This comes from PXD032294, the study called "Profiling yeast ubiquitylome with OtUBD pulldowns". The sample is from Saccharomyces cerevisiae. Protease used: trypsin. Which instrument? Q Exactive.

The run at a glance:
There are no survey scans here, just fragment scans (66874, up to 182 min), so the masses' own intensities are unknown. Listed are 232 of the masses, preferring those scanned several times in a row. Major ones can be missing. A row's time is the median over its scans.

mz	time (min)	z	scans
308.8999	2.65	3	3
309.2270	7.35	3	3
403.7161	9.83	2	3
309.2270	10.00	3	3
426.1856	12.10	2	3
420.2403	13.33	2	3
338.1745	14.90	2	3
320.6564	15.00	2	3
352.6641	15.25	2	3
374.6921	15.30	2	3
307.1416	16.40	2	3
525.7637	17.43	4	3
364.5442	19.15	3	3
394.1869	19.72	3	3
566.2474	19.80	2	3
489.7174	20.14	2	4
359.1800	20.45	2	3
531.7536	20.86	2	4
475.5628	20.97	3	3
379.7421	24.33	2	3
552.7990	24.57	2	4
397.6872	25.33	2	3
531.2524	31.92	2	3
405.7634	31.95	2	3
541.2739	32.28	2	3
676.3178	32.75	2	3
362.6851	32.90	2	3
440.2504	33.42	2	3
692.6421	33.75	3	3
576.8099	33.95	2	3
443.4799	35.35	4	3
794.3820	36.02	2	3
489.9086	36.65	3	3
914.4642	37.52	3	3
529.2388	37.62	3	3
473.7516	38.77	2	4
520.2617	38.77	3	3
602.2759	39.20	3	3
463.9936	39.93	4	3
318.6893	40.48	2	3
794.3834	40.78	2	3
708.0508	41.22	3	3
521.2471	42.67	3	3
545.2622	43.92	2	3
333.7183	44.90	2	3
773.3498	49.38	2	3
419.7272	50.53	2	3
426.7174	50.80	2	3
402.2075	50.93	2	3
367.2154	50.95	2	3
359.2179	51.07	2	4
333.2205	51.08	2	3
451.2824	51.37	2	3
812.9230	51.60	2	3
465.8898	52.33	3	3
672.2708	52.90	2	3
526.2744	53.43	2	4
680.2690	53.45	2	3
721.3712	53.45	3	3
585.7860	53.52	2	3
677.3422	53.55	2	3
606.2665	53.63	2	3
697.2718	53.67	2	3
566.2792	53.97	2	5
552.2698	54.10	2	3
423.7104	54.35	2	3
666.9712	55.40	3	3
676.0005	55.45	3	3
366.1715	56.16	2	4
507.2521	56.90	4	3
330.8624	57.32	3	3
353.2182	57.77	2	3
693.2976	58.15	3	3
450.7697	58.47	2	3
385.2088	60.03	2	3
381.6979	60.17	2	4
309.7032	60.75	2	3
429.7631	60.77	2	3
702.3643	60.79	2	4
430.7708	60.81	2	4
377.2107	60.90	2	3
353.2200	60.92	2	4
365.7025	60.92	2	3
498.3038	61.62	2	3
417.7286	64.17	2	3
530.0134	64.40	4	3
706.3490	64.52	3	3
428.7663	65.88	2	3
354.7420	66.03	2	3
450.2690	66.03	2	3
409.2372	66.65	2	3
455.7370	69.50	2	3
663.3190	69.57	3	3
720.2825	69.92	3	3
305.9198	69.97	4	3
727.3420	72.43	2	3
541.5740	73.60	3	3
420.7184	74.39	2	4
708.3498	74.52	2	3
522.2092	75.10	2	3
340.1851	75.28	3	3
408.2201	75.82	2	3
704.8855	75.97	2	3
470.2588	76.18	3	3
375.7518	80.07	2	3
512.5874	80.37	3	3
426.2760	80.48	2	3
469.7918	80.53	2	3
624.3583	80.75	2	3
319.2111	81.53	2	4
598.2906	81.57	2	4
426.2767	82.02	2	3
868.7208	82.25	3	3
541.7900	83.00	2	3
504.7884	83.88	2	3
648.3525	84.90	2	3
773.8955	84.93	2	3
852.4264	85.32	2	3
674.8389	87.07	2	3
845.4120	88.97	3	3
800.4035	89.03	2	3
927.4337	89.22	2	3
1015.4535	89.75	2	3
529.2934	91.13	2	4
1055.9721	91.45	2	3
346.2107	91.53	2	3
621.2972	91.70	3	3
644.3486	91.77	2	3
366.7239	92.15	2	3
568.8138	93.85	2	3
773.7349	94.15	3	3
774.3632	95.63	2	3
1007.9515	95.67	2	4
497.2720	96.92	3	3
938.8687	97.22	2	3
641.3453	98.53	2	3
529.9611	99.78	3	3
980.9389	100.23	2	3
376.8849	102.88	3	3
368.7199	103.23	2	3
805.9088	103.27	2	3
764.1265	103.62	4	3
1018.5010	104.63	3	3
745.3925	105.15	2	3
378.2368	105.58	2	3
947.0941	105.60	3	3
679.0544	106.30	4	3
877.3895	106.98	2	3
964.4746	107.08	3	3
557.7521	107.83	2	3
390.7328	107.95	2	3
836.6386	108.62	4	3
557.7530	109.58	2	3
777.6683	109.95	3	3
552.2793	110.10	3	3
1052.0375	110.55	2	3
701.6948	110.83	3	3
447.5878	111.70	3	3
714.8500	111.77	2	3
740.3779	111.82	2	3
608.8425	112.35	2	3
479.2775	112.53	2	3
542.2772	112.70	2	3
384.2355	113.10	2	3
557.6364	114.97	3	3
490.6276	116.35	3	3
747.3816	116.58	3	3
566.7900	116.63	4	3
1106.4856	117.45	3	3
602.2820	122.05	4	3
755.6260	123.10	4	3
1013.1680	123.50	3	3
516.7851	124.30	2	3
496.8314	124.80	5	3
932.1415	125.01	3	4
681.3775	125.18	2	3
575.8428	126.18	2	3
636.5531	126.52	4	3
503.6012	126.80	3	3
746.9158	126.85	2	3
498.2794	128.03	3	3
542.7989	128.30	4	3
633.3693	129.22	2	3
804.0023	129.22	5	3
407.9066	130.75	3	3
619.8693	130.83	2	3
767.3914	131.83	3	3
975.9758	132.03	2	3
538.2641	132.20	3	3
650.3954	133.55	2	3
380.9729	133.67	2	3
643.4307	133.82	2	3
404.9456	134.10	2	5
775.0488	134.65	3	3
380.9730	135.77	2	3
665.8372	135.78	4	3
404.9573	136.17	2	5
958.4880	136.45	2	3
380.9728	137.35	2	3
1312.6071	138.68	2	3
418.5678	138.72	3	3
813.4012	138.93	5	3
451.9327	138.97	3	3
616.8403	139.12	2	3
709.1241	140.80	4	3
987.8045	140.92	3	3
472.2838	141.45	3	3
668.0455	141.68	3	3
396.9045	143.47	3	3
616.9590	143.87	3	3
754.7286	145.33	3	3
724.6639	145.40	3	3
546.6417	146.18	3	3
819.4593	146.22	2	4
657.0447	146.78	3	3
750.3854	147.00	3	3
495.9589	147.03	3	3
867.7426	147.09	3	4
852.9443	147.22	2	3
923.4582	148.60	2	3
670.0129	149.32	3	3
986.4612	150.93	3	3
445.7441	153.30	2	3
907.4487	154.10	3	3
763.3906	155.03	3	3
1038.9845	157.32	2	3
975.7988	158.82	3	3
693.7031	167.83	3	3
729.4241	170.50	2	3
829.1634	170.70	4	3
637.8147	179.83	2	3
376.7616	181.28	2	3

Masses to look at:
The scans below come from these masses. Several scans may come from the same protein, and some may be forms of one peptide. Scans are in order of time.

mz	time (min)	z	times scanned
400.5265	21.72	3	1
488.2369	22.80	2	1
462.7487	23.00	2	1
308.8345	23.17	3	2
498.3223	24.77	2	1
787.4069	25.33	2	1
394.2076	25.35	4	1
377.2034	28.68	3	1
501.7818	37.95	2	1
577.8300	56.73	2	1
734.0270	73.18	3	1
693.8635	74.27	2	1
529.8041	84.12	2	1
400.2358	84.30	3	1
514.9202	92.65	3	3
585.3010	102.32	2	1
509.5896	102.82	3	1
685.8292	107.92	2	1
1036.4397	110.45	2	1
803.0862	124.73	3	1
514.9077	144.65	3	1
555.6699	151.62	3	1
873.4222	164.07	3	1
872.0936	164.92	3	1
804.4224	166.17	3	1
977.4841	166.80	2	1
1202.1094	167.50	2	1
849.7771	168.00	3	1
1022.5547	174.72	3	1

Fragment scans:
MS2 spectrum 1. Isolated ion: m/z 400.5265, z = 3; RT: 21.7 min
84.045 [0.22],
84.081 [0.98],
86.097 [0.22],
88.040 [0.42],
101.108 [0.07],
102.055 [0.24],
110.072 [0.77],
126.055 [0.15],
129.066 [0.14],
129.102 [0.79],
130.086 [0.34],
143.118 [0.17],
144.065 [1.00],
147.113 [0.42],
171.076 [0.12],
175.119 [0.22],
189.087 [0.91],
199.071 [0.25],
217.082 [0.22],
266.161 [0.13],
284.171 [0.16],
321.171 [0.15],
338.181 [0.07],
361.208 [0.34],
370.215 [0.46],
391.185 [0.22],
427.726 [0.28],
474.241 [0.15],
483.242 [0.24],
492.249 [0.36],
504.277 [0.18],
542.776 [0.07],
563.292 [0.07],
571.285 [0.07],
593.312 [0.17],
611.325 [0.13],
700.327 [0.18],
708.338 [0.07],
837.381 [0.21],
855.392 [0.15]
Best hit: DTEDLRGEHK, probability 0.99
From: Trafficking protein particle complex III-specific subunit 85 (TRS85, P46944)
Peaks accounted for:
ion	m/z
immonium E-H2O	84.045
immonium K-NH3	84.081
immonium L/I	86.097
a1	88.040
immonium K	101.108
immonium E	102.055
immonium H	110.072
y1-H2O	129.102
y1-NH3	130.086
y1	147.113
a2	189.087
b2-H2O	199.071
b2	217.082
y2-H2O	266.161
y2	284.171
y6-H2O(2+)	361.208
y6(2+)	370.215
y7(2+)	427.726
y8-H2O(2+)	483.242
y8(2+)	492.249
y9(2+)	542.776

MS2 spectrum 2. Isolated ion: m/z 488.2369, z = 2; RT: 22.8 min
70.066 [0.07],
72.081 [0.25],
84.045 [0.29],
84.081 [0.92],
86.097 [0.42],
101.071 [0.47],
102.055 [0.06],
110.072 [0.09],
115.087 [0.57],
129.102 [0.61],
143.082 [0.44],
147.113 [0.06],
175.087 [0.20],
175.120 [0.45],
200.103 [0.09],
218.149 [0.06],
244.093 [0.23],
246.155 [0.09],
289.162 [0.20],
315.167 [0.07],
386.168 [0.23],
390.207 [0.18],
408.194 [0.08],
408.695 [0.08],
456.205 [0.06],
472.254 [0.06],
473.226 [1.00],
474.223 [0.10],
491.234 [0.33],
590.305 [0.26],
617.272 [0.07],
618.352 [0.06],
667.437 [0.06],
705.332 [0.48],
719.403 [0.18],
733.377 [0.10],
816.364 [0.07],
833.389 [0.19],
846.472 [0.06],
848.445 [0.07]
Best hit: AAQDVW(+15.99)NR, probability 0.90
From: Fatty acid synthase subunit beta (FAS1, P07149)
Peaks accounted for:
ion	m/z
immonium V	72.081
immonium Q-NH3	84.045
immonium Q	101.071
a2	115.087
b2	143.082
y1	175.120
y2	289.162
b4	386.168
y6-H2O(2+)	408.194
y6-H2O(2+) 13C	408.695
y3-H2O	473.226
y3	491.234
y4	590.305
y5	705.332
y6-NH3	816.364
y6	833.389

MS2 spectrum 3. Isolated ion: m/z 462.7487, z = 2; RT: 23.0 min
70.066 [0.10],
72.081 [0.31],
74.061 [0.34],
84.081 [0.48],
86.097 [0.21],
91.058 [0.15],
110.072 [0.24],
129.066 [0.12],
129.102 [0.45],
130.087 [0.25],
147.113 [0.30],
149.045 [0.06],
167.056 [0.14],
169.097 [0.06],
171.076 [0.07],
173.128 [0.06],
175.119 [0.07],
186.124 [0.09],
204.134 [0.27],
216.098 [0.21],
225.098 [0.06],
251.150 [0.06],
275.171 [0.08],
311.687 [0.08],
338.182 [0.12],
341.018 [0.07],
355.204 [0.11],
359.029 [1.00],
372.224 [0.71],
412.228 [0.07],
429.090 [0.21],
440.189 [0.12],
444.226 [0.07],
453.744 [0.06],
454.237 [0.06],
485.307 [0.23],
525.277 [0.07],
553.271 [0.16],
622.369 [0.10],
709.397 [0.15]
Best hit: TNSHLPAGK, probability 0.99
From: Fatty acid synthase subunit beta (FAS1, P07149)
Peaks accounted for:
ion	m/z
immonium P	70.066
a1	74.061
immonium K-NH3	84.081
immonium L/I	86.097
immonium H	110.072
int. AG	129.066
y1-H2O	129.102
y1-NH3	130.087
y1	147.113
int. PA	169.097
y2-H2O	186.124
y2	204.134
b2	216.098
int. SH	225.098
int. HL	251.150
y3	275.171
y6(2+)	311.687
int. SHL	338.182
y7(2+)	355.204
y4	372.224
y8(2+)	412.228
b4	440.189
parent-H2O(2+)	453.744
parent-NH3(2+)	454.237
y5	485.307
a5	525.277
b5	553.271
y6	622.369
y7	709.397

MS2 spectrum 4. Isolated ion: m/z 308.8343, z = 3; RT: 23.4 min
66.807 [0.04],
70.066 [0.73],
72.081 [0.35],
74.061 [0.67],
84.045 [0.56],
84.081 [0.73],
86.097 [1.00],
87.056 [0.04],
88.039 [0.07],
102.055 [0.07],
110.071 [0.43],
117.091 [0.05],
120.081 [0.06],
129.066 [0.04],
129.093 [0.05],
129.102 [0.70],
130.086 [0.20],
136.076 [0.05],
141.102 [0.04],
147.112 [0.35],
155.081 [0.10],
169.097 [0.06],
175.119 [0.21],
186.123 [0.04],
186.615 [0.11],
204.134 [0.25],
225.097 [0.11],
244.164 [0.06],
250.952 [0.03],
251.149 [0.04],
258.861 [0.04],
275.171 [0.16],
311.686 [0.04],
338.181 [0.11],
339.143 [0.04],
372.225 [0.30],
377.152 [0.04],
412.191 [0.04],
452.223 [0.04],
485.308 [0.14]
Same neutral mass as scan 3, in a different charge state and at about the same time. The peaks in common include scan 3's y1, y2, y3, y4, y5 and y6(2+).
Best hit: TNSHLPAGK, probability 0.99
From: Fatty acid synthase subunit beta (FAS1, P07149)
Peaks accounted for:
ion	m/z
immonium P	70.066
y1(2+)	74.061
immonium K-NH3	84.081
immonium L/I	86.097
immonium N	87.056
immonium H	110.071
int. AG	129.066
y1-H2O	129.102
y1-NH3	130.086
int. PA-CO	141.102
y1	147.112
int. PA	169.097
y2-H2O	186.123
y4(2+)	186.615
y2	204.134
int. SH	225.097
int. HL	251.149
y3	275.171
y6(2+)	311.686
int. SHL	338.181
int. NSH	339.143
y4	372.225
int. NSHL	452.223
y5	485.308

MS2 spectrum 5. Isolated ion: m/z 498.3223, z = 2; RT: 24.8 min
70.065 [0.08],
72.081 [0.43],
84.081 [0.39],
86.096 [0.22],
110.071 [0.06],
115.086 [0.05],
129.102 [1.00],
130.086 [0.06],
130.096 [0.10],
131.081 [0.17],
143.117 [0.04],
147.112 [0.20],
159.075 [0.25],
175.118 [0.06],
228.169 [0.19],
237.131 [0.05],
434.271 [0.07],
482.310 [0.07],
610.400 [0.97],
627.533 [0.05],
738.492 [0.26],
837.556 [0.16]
Best hit: SAVKPRPLK, probability 0.99
From: Fatty acid synthase subunit beta (FAS1, P07149)
Peaks accounted for:
ion	m/z
immonium P	70.065
immonium V	72.081
immonium K-NH3	84.081
immonium L/I	86.096
y1-H2O	129.102
y1-NH3	130.086
a2	131.081
y1	147.112
b2	159.075
int. VK	228.169
y5	610.400
y6	738.492
y7	837.556

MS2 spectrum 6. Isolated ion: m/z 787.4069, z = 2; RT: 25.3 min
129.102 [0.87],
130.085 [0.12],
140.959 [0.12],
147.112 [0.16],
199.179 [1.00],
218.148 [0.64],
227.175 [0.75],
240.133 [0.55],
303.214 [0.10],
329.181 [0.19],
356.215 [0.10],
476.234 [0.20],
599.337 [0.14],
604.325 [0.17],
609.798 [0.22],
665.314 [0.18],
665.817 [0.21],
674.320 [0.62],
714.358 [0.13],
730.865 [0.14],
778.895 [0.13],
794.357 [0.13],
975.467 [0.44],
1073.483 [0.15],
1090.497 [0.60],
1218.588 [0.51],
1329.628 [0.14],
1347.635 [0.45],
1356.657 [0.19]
Best hit: LLEKDNQEKEEAK, probability 0.99
From: Acyl-CoA desaturase 1 (OLE1, P21147)
Peaks accounted for:
ion	m/z
y1-H2O	129.102
y1-NH3	130.085
y1	147.112
a2	199.179
y2	218.148
b2	227.175
y3-H2O	329.181
b3	356.215
y4	476.234
b5	599.337
y5	604.325
y10(2+)	609.798
y11-H2O(2+)	665.314
y11-H2O(2+) 13C	665.817
y11(2+)	674.320
b12(2+)	714.358
y12(2+)	730.865
parent-NH3(2+)	778.895
y8	975.467
y9	1090.497
y10	1218.588
y11-H2O	1329.628
y11	1347.635
b11	1356.657

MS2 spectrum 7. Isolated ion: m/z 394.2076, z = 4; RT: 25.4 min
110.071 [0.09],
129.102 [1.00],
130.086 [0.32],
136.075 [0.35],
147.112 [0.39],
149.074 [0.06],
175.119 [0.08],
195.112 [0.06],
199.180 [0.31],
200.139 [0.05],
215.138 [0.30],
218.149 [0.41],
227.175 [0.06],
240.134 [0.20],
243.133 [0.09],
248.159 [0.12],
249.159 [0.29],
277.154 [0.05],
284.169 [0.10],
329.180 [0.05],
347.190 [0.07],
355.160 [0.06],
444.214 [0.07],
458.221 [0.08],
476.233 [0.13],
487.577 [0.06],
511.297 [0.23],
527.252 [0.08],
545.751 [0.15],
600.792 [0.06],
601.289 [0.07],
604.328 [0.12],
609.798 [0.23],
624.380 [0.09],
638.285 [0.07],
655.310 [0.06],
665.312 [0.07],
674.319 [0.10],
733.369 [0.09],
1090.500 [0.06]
Same neutral mass as scan 6, in a different charge state and at about the same time. Recurring here: scan 6's b2, y1, y2, y4, y5, y9, y10(2+) and y11(2+).
Best hit: LLEKDNQEKEEAK, probability 0.99
From: Acyl-CoA desaturase 1 (OLE1, P21147)
Peaks accounted for:
ion	m/z
y1-H2O	129.102
y1-NH3	130.086
y1	147.112
a2	199.180
y2-H2O	200.139
int. LE-CO	215.138
y2	218.149
b2	227.175
int. LE	243.133
y3-H2O	329.180
y3	347.190
y4-H2O	458.221
y4	476.233
y12(3+)	487.577
y9(2+)	545.751
y10-H2O(2+)	600.792
y10-NH3(2+)	601.289
y5	604.328
y10(2+)	609.798
y11-H2O(2+)	665.312
y11(2+)	674.319
y6	733.369
y9	1090.500

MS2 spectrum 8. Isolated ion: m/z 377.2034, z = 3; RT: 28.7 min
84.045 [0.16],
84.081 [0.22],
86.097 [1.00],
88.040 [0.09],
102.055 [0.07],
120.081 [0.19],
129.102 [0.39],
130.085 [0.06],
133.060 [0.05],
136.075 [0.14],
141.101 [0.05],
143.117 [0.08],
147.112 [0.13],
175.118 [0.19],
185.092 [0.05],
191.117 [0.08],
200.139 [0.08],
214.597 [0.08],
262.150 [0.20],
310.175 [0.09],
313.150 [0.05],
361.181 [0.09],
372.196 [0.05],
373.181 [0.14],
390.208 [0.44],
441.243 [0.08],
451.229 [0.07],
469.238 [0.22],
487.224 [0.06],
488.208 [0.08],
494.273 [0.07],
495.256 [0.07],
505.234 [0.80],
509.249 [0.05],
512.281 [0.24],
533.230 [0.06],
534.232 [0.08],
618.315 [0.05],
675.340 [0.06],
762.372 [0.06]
Best hit: AKAPSGLDQSR, probability 0.98
From: Fatty acid synthase subunit beta (FAS1, P07149)
Peaks accounted for:
ion	m/z
immonium Q-NH3	84.045
immonium K-NH3	84.081
immonium L/I	86.097
immonium D	88.040
y1	175.118
int. PS	185.092
b2	200.139
y2	262.150
int. APSG	313.150
y3-H2O	372.196
y3-NH3	373.181
y3	390.208
b10-H2O(2+)	469.238
y4-H2O	487.224
y4-NH3	488.208
b6-H2O	494.273
b6-NH3	495.256
y4	505.234
b6	512.281
y5	618.315
y6	675.340
y7	762.372

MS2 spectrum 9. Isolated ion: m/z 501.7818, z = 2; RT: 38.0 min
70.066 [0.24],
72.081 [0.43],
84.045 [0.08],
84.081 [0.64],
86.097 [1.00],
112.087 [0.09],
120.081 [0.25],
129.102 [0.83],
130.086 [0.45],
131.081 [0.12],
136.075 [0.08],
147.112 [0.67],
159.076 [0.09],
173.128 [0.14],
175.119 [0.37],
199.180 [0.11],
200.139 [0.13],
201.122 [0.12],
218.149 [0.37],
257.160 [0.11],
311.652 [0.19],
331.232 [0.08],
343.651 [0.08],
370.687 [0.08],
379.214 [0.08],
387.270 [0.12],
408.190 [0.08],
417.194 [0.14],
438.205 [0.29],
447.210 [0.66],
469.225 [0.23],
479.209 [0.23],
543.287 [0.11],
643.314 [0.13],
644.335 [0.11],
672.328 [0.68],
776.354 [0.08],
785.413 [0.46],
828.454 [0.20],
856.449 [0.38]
Best hit: SAIRDEIAK, probability 0.70 or REKEEIAK, probability 0.30
From: 26S proteasome regulatory subunit RPN12 (RPN12, P32496), if the peptide is right
Peaks accounted for, taking the likeliest candidate:
ion	m/z
immonium E-H2O	84.045
immonium K-NH3	84.081
immonium L/I	86.097
immonium R-NH3	112.087
y1-H2O	129.102
y1-NH3	130.086
a2	131.081
y1	147.112
b2	159.076
y2-H2O	200.139
y2-NH3	201.122
y2	218.149
y3	331.232
b5	543.287
a6	644.335
b6	672.328
b7	785.413
a8	828.454
b8	856.449

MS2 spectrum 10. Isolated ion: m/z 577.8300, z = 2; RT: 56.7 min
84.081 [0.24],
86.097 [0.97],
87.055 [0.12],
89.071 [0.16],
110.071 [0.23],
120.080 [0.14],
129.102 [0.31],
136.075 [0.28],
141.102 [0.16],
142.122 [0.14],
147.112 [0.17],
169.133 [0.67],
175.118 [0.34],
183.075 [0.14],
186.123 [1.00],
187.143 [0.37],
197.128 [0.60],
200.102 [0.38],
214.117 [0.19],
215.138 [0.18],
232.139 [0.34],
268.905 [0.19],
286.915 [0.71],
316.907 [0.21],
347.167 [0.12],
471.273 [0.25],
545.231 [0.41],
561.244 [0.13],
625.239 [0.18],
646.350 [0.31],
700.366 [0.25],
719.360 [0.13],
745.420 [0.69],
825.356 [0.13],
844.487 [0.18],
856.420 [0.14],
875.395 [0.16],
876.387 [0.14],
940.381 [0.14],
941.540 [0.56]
Best hit: NVPVVANSNIK, probability 0.99
From: Probable alpha-1,6-mannosyltransferase MNN11 (MNN11, P46985)
Peaks accounted for:
ion	m/z
immonium K-NH3	84.081
immonium L/I	86.097
a1	87.055
y1-H2O	129.102
y1	147.112
a2	186.123
b2	214.117
y9(2+)	471.273
y6	646.350
y7	745.420
y8	844.487
y9	941.540

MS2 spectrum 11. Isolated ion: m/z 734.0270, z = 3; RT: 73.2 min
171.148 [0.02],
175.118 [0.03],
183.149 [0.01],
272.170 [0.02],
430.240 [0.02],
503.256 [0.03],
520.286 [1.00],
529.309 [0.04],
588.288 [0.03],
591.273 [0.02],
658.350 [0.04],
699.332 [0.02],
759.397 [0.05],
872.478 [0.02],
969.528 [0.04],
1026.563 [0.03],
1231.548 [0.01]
Best hit: EHLHAPEEGSSGPLTEVGTPR, probability 0.99
From: DNA replication licensing factor MCM3 (MCM3, P24279)
Peaks accounted for:
ion	m/z
y1	175.118
y2	272.170
y4	430.240
y5	529.309
b5	588.288
y6	658.350
y7	759.397
y8	872.478
y9	969.528
y10	1026.563
b12	1231.548

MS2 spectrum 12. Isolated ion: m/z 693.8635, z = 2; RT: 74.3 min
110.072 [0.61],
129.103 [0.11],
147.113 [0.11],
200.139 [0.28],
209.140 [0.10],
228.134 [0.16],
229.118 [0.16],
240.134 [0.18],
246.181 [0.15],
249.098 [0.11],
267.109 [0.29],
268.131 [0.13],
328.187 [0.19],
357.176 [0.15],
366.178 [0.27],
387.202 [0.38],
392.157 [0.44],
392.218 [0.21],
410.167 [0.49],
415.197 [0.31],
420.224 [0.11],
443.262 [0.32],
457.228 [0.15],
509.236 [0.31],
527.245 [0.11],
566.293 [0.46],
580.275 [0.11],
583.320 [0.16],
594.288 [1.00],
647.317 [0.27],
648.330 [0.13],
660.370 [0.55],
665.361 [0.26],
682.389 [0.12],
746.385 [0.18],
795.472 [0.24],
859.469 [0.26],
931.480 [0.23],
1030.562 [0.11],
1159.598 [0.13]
Best hit: NIEVSSSEVPVAR, probability 0.90
From: tRNA wybutosine-synthesizing protein 4 (PPM2, Q08282)
Peaks accounted for:
ion	m/z
a2	200.139
b2	228.134
b3	357.176
y9	931.480
y10	1030.562
y11	1159.598

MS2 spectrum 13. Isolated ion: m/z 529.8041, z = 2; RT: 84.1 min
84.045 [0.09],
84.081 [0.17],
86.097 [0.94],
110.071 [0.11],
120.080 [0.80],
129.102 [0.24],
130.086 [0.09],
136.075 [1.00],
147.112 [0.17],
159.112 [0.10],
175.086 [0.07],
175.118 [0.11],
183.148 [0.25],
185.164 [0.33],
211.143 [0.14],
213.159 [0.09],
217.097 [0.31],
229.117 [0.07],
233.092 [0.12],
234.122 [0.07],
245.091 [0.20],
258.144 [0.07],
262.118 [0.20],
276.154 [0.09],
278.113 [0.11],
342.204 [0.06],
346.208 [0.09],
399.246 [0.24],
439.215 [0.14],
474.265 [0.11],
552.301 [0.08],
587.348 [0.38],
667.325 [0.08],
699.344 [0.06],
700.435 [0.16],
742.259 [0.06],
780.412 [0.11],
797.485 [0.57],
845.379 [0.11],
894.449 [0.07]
Best hit: FNPLLQAGAK, probability 0.99
From: DNA replication licensing factor MCM3 (MCM3, P24279)
Peaks accounted for:
ion	m/z
immonium Q-NH3	84.045
immonium K-NH3	84.081
immonium L/I	86.097
immonium F	120.080
y1-H2O	129.102
y1-NH3	130.086
y1	147.112
int. PL-CO	183.148
int. PL	211.143
a2	234.122
b2-NH3	245.091
y3-NH3	258.144
b2	262.118
y7-NH3(2+)	342.204
y4	346.208
y8(2+)	399.246
y5	474.265
y6	587.348
y7	700.435
y8	797.485

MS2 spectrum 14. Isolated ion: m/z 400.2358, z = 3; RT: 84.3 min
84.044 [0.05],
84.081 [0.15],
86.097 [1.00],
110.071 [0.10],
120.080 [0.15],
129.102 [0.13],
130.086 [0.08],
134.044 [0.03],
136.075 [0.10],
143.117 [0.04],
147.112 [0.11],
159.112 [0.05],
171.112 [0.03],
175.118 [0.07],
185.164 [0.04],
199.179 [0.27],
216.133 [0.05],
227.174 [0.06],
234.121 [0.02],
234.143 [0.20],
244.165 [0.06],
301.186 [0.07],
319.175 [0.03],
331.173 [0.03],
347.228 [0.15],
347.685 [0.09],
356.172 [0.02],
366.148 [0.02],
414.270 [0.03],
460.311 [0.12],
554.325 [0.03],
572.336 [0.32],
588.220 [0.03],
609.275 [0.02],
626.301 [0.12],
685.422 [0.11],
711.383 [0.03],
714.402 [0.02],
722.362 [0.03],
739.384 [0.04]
Best hit: FLHGNGLILSK, probability 0.99
From: Trafficking protein particle complex III-specific subunit 85 (TRS85, P46944)
Peaks accounted for:
ion	m/z
immonium K-NH3	84.081
immonium L/I	86.097
immonium H	110.071
immonium F	120.080
y1-H2O	129.102
y1-NH3	130.086
int. GL-CO	143.117
y1	147.112
int. GL	171.112
int. LI-CO	199.179
y2-H2O	216.133
int. LI	227.174
y2	234.143
y3	347.228
int. HGNG	366.148
y4	460.311
b6-NH3	609.275
b6	626.301
b7-NH3	722.362
b7	739.384

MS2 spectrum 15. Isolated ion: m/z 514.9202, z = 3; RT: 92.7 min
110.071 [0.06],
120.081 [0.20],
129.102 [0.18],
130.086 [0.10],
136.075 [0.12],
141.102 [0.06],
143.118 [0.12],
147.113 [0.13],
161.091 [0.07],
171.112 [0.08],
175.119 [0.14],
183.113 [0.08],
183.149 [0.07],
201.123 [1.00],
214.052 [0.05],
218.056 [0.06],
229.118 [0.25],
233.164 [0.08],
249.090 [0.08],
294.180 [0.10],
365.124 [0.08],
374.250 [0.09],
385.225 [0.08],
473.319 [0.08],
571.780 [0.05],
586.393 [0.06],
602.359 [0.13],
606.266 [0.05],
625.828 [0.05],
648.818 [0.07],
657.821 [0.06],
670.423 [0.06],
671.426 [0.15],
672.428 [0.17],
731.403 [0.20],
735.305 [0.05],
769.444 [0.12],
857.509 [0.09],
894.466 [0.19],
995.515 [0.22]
Best hit: DLATM(+15.99)TYEEVAKR, probability 0.99
From: Fatty acid synthase subunit beta (FAS1, P07149)
Peaks accounted for:
ion	m/z
immonium Y	136.075
int. VA-CO	143.118
int. VA	171.112
y1	175.119
a2	201.123
b2	229.118
int. TM(+15.99)	249.090
y3	374.250
y4	473.319
y9(2+)	571.780
y5	602.359
y11-H2O(2+)	648.818
y11(2+)	657.821
y6	731.403
y7	894.466
y8	995.515

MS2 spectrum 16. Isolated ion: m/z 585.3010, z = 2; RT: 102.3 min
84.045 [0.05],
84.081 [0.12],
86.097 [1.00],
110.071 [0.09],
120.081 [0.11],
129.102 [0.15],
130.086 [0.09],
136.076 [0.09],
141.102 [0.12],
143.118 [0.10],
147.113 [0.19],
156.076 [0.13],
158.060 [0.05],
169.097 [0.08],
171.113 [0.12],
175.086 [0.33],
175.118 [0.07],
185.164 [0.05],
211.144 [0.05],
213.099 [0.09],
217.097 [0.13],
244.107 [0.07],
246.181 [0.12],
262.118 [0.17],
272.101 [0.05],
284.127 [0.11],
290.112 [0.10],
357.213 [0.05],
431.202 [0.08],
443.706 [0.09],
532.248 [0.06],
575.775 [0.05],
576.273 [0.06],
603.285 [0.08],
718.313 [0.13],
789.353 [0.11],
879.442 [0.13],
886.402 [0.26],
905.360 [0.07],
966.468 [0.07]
Best hit: GLIPADATFAGH, probability 0.99
From: Fatty acid synthase subunit beta (FAS1, P07149)
Peaks accounted for:
ion	m/z
immonium L/I	86.097
immonium H	110.071
immonium F	120.081
int. PA-CO	141.102
a2	143.118
y1	156.076
int. PA	169.097
b2	171.113
int. IP	211.144
y2	213.099
y4	431.202
y9(2+)	443.706
y5	532.248
y6	603.285
y7	718.313
y8	789.353
y9	886.402

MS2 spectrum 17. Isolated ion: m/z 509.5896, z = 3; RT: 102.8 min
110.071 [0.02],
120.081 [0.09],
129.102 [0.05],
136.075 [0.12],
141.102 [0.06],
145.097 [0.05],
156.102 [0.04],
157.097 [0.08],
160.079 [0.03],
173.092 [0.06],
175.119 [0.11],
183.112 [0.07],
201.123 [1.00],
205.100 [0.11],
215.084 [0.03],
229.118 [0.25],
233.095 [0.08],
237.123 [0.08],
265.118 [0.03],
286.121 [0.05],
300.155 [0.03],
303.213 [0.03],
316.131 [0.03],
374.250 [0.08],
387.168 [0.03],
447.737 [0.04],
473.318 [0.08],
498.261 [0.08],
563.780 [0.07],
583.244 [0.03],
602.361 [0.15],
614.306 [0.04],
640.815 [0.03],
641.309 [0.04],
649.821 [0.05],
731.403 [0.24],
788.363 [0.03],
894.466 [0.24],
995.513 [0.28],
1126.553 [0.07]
Against scan 15, the neutral mass is about 15.99 Da lighter. Shared peaks include that scan's b2, y1, y3, y4, y5, y6, y7 and y8. Shifted by that mass, divided by the ion's charge: that scan's y9(2+) to 563.780, y11(2+) to 649.821.
Best hit: DLATMTYEEVAKR, probability 0.99
From: Fatty acid synthase subunit beta (FAS1, P07149)
Peaks accounted for:
ion	m/z
immonium Y	136.075
int. AT-CO	145.097
int. AT	173.092
y1	175.119
a2	201.123
int. TM-CO	205.100
int. TM-H2O	215.084
b2	229.118
int. TM	233.095
int. TY-CO	237.123
int. TY	265.118
b3	300.155
y2	303.213
y3	374.250
y7(2+)	447.737
y4	473.318
y8(2+)	498.261
y9(2+)	563.780
y5	602.361
y10(2+)	614.306
y11-H2O(2+)	640.815
y11-NH3(2+)	641.309
y11(2+)	649.821
y6	731.403
y7	894.466
y8	995.513
y9	1126.553

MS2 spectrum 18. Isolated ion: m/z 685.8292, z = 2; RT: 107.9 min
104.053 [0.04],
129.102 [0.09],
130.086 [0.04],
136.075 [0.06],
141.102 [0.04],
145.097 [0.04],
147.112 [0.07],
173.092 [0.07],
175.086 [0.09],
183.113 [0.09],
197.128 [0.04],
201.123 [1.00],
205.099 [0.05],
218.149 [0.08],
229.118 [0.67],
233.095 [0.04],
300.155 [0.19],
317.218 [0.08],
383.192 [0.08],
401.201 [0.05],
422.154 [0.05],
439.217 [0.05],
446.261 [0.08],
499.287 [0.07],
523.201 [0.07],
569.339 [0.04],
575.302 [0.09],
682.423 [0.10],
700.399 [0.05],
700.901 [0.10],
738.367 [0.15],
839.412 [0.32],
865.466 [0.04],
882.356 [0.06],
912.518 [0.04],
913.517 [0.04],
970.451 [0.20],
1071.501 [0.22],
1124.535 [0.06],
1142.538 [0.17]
Relative to scan 17, this peptide measures about 156.10 Da lighter. The peaks in common include that scan's b2 and b3. Shifted by that mass: scan 17's y2 to 147.112 (y1 here), y3 to 218.149 (y2 here), y4 to 317.218 (y3 here), y5 to 446.261 (y4 here), y6 to 575.302 (y5 here).
Best hit: DLATMTYEEVAK, probability 0.99
From: Fatty acid synthase subunit beta (FAS1, P07149)
Peaks accounted for:
ion	m/z
immonium M	104.053
y1-H2O	129.102
y1-NH3	130.086
immonium Y	136.075
int. AT-CO	145.097
y1	147.112
int. AT	173.092
a2	201.123
int. TM-CO	205.099
y2	218.149
b2	229.118
int. TM	233.095
b3	300.155
y3	317.218
b4-H2O	383.192
b4	401.201
int. YEE	422.154
y4	446.261
int. TYEE	523.201
y5	575.302
y6	738.367
y7	839.412
y8	970.451
y9	1071.501
y10-H2O	1124.535
y10	1142.538

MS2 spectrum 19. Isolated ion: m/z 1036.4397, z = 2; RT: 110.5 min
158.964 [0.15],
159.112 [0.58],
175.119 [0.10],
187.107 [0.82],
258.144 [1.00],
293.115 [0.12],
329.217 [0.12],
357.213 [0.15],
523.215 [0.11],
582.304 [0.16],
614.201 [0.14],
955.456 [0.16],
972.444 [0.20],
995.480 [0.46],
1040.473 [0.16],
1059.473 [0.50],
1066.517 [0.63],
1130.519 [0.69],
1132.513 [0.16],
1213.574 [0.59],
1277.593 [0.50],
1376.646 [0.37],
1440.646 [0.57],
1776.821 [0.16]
Best hit: DSQGNEYFASSSSEFLM(+15.99)R picked at isotope +1, probability 0.90
From: Trafficking protein particle complex III-specific subunit 85 (TRS85, P46944)
Peaks accounted for:
ion	m/z
y1	175.119
y4	582.304
b6-NH3	614.201
y8	972.444
y9-CH4SO	995.480
y9	1059.473
y10-CH4SO	1066.517
y10	1130.519
y11	1277.593
y12-CH4SO	1376.646
y12	1440.646

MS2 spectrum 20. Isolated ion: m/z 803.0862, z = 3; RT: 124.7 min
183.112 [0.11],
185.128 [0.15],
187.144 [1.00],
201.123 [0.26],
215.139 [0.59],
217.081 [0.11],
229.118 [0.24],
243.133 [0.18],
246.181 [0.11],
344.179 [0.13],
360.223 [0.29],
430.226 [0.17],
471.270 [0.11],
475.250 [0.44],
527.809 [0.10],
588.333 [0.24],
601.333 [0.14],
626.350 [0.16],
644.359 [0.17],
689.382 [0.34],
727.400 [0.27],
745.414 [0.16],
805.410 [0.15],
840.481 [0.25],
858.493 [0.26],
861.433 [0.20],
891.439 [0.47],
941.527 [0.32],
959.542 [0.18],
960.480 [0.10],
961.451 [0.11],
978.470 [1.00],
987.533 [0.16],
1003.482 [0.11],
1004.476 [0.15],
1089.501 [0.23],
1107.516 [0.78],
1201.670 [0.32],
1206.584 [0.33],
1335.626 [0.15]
Best hit: W(+3.99)STFAPNERLITEQLYVHAK, probability 0.35 or something unlisted, probability 0.65
From: Phospholipase D1 (SPO14, P36126), if the peptide is right
Peaks accounted for:
ion	m/z
y2-NH3	201.123
y10(2+)	601.333
y12-NH3(2+)	727.400
y7	858.493
y16(2+)	941.527
y8	987.533
y10	1201.670
b10	1206.584

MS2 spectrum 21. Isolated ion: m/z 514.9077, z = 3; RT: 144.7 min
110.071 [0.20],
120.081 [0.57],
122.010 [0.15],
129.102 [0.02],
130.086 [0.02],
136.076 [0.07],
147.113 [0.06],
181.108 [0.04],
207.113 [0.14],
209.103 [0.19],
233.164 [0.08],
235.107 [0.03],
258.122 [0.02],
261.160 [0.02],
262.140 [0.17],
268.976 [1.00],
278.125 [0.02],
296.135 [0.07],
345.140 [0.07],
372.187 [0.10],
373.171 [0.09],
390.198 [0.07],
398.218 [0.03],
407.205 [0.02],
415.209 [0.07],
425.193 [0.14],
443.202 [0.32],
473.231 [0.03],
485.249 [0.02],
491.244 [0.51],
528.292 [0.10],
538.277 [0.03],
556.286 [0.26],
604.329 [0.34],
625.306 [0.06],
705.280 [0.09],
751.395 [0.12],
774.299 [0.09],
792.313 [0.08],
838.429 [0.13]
Best hit: HASFLC(+45.99)SFITQDK, probability 0.99
From: Fatty acid synthase subunit beta (FAS1, P07149)
Peaks accounted for:
ion	m/z
immonium H	110.071
immonium F	120.081
y1-H2O	129.102
y1-NH3	130.086
y1	147.113
a2	181.108
int. SF-CO	207.113
b2	209.103
int. FL-CO	233.164
int. SF	235.107
int. FL	261.160
y2	262.140
b3-H2O	278.125
b3	296.135
int. TQD	345.140
y3-H2O	372.187
y3-NH3	373.171
y3	390.198
a4	415.209
b4-H2O	425.193
b4	443.202
y4-H2O	473.231
y4	491.244
a5	528.292
b5-H2O	538.277
b5	556.286
y5	604.329
b6	705.280
y6	751.395
b7-H2O	774.299
b7	792.313
y7	838.429

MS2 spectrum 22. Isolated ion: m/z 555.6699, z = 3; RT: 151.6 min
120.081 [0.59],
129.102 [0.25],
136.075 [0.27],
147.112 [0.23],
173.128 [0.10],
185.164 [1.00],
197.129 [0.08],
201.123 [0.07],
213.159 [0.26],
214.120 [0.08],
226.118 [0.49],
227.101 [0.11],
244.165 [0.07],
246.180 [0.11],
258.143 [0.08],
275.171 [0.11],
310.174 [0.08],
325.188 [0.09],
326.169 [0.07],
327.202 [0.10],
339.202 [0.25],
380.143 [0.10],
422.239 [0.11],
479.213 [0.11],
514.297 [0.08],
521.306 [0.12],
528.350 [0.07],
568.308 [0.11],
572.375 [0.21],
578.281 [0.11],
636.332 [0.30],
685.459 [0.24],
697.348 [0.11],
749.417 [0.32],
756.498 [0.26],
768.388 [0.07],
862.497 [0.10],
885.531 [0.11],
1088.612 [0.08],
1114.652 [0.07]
Best hit: VIPQLTQEAINVIVK, probability 0.99
From: DNA replication licensing factor MCM3 (MCM3, P24279)
Peaks accounted for:
ion	m/z
y1-H2O	129.102
y1	147.112
a2	185.164
b2	213.159
y2	246.180
int. INV	327.202
int. IPQ	339.202
int. PQLTQ	568.308
y5	572.375
y6	685.459
int. PQLTQE	697.348
y7	756.498
y8	885.531
y10	1114.652

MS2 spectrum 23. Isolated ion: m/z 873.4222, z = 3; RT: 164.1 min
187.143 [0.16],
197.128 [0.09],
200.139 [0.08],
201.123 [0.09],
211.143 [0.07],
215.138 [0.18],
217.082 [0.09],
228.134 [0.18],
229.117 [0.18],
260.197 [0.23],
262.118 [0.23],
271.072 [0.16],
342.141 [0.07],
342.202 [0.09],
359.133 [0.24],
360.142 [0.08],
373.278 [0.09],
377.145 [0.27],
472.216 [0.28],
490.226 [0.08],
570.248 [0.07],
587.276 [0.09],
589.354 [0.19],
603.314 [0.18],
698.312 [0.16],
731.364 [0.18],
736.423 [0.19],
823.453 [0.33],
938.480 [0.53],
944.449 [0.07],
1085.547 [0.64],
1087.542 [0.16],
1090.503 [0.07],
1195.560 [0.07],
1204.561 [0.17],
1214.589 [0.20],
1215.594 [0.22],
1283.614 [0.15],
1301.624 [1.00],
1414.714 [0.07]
Best hit: AW(+3.99)DLLQSGSQNISEFDSFTDILK, probability 0.90
From: 26S proteasome regulatory subunit RPN12 (RPN12, P32496)
Peaks accounted for:
ion	m/z
y3(2+)	187.143
int. NI-CO	200.139
int. IS	201.123
int. SE	217.082
int. NI	228.134
int. DL	229.117
y2	260.197
b2	262.118
int. DLL	342.202
b3-H2O	359.133
y3	373.278
b3	377.145
b4-H2O	472.216
b4	490.226
y5	589.354
b5	603.314
b6	731.364
y6	736.423
y7	823.453
y8	938.480
y17(2+)	944.449
y9	1085.547
b10	1090.503
b11	1204.561
y10	1214.589
y10 13C	1215.594
y11-H2O	1283.614
y11	1301.624
y12	1414.714

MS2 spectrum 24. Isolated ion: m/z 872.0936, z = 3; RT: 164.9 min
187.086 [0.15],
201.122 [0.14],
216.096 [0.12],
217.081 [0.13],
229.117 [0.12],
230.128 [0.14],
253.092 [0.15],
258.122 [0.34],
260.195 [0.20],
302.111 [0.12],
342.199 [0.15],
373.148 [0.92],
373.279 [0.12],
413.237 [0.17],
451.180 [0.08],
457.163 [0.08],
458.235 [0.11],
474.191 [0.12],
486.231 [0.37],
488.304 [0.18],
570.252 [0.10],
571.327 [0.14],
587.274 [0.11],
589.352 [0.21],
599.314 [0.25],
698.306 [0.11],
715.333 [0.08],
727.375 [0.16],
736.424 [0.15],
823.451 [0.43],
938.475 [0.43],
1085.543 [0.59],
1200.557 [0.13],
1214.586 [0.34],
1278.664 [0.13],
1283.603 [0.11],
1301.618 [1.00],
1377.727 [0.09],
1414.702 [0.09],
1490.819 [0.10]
Compared with scan 23, this peptide measures about 3.99 Da lighter. Recurring here: scan 23's y5, y6, y7, y8, y9, y10, y11 and y12. Moved by the same mass: scan 23's b4 to 486.231, b5 to 599.314, b6 to 727.375, b11 to 1200.557.
Best hit: AWDLLQSGSQNISEFDSFTDILK, probability 0.99
From: 26S proteasome regulatory subunit RPN12 (RPN12, P32496)
Peaks accounted for:
ion	m/z
int. IS	201.122
int. QS	216.096
int. SE	217.081
int. DL	229.117
a2	230.128
b2	258.122
y2	260.195
int. WD	302.111
int. DLL	342.199
b3	373.148
y3	373.279
int. DSFT	451.180
a4	458.235
b4	486.231
y4	488.304
y5	589.352
b5	599.314
b6	727.375
y6	736.424
y7	823.451
y8	938.475
y9	1085.543
b11	1200.557
y10	1214.586
y11-H2O	1283.603
y11	1301.618
y12	1414.702

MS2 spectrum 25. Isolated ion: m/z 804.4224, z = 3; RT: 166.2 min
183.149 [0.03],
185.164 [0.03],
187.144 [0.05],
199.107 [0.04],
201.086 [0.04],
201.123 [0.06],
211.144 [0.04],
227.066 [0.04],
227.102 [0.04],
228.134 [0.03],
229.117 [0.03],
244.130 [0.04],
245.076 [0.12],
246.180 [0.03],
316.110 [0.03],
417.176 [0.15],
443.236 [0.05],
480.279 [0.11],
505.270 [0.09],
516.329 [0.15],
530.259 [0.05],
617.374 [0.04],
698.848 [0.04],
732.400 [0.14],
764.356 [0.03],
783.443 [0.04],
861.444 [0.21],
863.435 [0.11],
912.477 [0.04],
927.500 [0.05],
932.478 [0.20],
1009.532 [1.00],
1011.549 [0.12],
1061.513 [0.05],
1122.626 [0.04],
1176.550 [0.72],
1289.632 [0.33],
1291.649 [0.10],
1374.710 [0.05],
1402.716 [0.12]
Best hit: RVFITDEAEDLIPEW(+3.99)LSFVK, probability 0.85 or something unlisted, probability 0.15
From: ATP-dependent molecular chaperone HSC82 (HSC82, P15108) (or a close relative)
Peaks accounted for:
ion	m/z
int. IP-CO	183.149
int. PE-CO	199.107
int. EA	201.086
int. LS	201.123
int. IP	211.144
int. DE-H2O	227.066
int. PE	227.102
int. DL	229.117
int. DE	245.076
y2	246.180
int. DEA	316.110
int. PEW(+3.99)	417.176
y4	480.279
y8(2+)	505.270
b4	516.329
int. IPEW(+3.99)	530.259
b5	617.374
b6	732.400
int. PEW(+3.99)LSF	764.356
y6	783.443
b7	861.444
y7	912.477
b8	932.478
y8	1009.532
b9	1061.513
b10	1176.550
b11	1289.632
b12	1402.716

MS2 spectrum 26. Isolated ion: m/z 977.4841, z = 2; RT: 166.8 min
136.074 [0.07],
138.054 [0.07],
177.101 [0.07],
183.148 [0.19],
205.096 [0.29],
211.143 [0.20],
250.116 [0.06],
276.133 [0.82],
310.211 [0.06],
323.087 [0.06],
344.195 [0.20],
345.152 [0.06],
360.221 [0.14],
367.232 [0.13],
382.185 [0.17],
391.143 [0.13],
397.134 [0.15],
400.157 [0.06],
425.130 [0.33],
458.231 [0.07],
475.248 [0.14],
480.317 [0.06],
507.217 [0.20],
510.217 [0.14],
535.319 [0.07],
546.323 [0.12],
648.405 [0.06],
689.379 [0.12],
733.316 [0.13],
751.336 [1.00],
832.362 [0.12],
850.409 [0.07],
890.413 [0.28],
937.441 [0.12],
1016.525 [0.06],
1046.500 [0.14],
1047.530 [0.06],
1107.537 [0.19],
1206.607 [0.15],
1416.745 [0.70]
Best hit: GFAC(+45.99)IPLVGISVPFHSTY, probability 0.99
From: Fatty acid synthase subunit beta (FAS1, P07149)
Peaks accounted for:
ion	m/z
immonium Y	136.074
a2	177.101
int. IP-CO	183.148
b2	205.096
int. IP	211.143
b3	276.133
int. PLV	310.211
int. VPF	344.195
int. PLVG	367.232
int. PFH	382.185
a4	397.134
b4	425.130
int. PLVGI	480.317
y4	507.217
y6-H2O	733.316
y6	751.336
y7	850.409
y8	937.441
y10	1107.537
y11	1206.607
y13	1416.745

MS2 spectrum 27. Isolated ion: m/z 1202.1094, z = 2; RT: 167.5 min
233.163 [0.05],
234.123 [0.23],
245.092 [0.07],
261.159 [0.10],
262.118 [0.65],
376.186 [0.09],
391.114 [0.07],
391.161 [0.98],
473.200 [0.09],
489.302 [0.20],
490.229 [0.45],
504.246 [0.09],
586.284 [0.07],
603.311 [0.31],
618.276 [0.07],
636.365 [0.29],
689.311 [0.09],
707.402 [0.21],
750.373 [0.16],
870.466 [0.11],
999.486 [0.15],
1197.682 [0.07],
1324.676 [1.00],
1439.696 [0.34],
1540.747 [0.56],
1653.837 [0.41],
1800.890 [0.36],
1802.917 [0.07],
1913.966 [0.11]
Best hit: NFEVLFLTDPIDEYAFTQLK, probability 0.99
From: ATP-dependent molecular chaperone HSC82 (HSC82, P15108) (or a close relative)
Peaks accounted for:
ion	m/z
int. LF-CO	233.163
a2	234.123
b2-NH3	245.092
int. LF	261.159
b2	262.118
int. FEV	376.186
b3	391.161
b4-NH3	473.200
y4	489.302
b4	490.229
b5-NH3	586.284
b5	603.311
int. PIDEY	618.276
y5	636.365
int. PIDEYA	689.311
y6	707.402
b6	750.373
y7	870.466
y11	1324.676
y12	1439.696
y13	1540.747
y14	1653.837
y15	1800.890
y16	1913.966

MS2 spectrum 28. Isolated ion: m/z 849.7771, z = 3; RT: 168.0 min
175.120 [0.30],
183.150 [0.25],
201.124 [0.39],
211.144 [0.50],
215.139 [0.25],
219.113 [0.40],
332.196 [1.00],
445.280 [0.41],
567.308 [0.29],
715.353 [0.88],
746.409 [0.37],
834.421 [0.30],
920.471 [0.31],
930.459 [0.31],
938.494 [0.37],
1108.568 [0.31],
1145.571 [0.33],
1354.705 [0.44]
Best hit: AFILIPLMPGFDSPVDTAEASSLR, probability 0.90
From: Phospholipase D1 (SPO14, P36126)
Peaks accounted for:
ion	m/z
y1	175.120
int. IP-CO	183.150
int. SL	201.124
int. IP	211.144
b2	219.113
b3	332.196
b4	445.280
y8	834.421
y21(2+)	1108.568
y11	1145.571

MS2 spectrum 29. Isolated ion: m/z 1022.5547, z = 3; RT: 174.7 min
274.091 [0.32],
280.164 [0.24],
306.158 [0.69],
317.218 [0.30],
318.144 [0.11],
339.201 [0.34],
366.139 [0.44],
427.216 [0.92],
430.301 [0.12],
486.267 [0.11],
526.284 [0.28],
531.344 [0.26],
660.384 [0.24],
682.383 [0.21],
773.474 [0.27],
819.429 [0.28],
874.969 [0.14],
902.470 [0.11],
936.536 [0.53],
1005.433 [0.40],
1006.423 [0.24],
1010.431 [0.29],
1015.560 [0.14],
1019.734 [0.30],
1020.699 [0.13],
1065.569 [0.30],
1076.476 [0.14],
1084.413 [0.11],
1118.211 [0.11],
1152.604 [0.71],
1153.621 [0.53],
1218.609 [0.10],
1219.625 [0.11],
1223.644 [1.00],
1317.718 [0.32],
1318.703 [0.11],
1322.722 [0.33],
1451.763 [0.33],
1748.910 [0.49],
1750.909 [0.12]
Best hit: GYPIQFLTIGAGVPSLEVASEYIETLGLK, probability 0.99
From: Fatty acid synthase subunit beta (FAS1, P07149)
Peaks accounted for:
ion	m/z
y3	317.218
b3	318.144
int. PIQ	339.201
int. PSLE	427.216
y4	430.301
int. PIQF	486.267
int. PSLEV	526.284
y5	531.344
y6	660.384
y7	773.474
b7	819.429
y16(2+)	874.969
b8-H2O	902.470
y8	936.536
b9-H2O	1015.560
y9	1065.569
y10	1152.604
y11	1223.644
b13	1317.718
y12	1322.722
y13	1451.763
y16	1748.910

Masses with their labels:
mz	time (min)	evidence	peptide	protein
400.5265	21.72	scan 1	DTEDLRGEHK	TRS85
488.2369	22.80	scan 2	AAQDVW(+15.99)NR	FAS1
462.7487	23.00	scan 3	TNSHLPAGK	FAS1
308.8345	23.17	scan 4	TNSHLPAGK	FAS1
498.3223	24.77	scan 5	SAVKPRPLK	FAS1
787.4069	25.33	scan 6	LLEKDNQEKEEAK	OLE1
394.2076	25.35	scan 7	LLEKDNQEKEEAK	OLE1
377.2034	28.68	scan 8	AKAPSGLDQSR	FAS1
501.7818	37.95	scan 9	SAIRDEIAK (uncertain)	RPN12, if the peptide is right
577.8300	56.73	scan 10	NVPVVANSNIK	MNN11
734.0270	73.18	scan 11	EHLHAPEEGSSGPLTEVGTPR	MCM3
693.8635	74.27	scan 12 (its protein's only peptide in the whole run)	NIEVSSSEVPVAR	PPM2 (rests on one peptide)
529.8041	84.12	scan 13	FNPLLQAGAK	MCM3
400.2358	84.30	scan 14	FLHGNGLILSK	TRS85
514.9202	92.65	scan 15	DLATM(+15.99)TYEEVAKR	FAS1
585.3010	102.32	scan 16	GLIPADATFAGH	FAS1
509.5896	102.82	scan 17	DLATMTYEEVAKR	FAS1
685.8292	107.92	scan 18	DLATMTYEEVAK	FAS1
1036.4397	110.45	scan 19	DSQGNEYFASSSSEFLM(+15.99)R picked at isotope +1	TRS85
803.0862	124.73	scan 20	W(+3.99)STFAPNERLITEQLYVHAK (only a guess)	SPO14, if the peptide is right
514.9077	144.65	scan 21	HASFLC(+45.99)SFITQDK	FAS1
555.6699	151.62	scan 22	VIPQLTQEAINVIVK	MCM3
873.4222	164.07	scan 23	AW(+3.99)DLLQSGSQNISEFDSFTDILK	RPN12
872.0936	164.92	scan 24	AWDLLQSGSQNISEFDSFTDILK	RPN12
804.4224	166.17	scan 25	RVFITDEAEDLIPEW(+3.99)LSFVK	HSC82 (or a close relative)
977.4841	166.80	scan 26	GFAC(+45.99)IPLVGISVPFHSTY	FAS1
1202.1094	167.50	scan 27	NFEVLFLTDPIDEYAFTQLK	HSC82 (or a close relative)
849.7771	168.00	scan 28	AFILIPLMPGFDSPVDTAEASSLR	SPO14
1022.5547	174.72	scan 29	GYPIQFLTIGAGVPSLEVASEYIETLGLK	FAS1

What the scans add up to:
- Scans 1, 14 and 19: 3 peptides of Trafficking protein particle complex III-specific subunit 85 (TRS85, P46944). These scans cover residues 401-418, 591-600 and 658-668 of its 698 residues.
- Scans 2, 3, 4, 5, 8, 15, 16, 17, 18, 21, 26 and 29: 10 peptides of Fatty acid synthase subunit beta (FAS1, P07149). These scans cover residues 356-364, 396-406, 673-701, 913-925, 1151-1163, 1686-1693, 1796-1807, 1951-1959 and 1963-1980 of its 2051 residues.
- Scans 11, 13 and 22: 3 peptides of DNA replication licensing factor MCM3 (MCM3, P24279). These scans cover residues 625-634, 667-681 and 850-870 of its 971 residues.
- Scans 25 and 27: 2 peptides of ATP-dependent molecular chaperone HSC82 (HSC82, P15108). These scans cover residues 343-362 and 491-510 of its 705 residues. Each could also come from a close relative.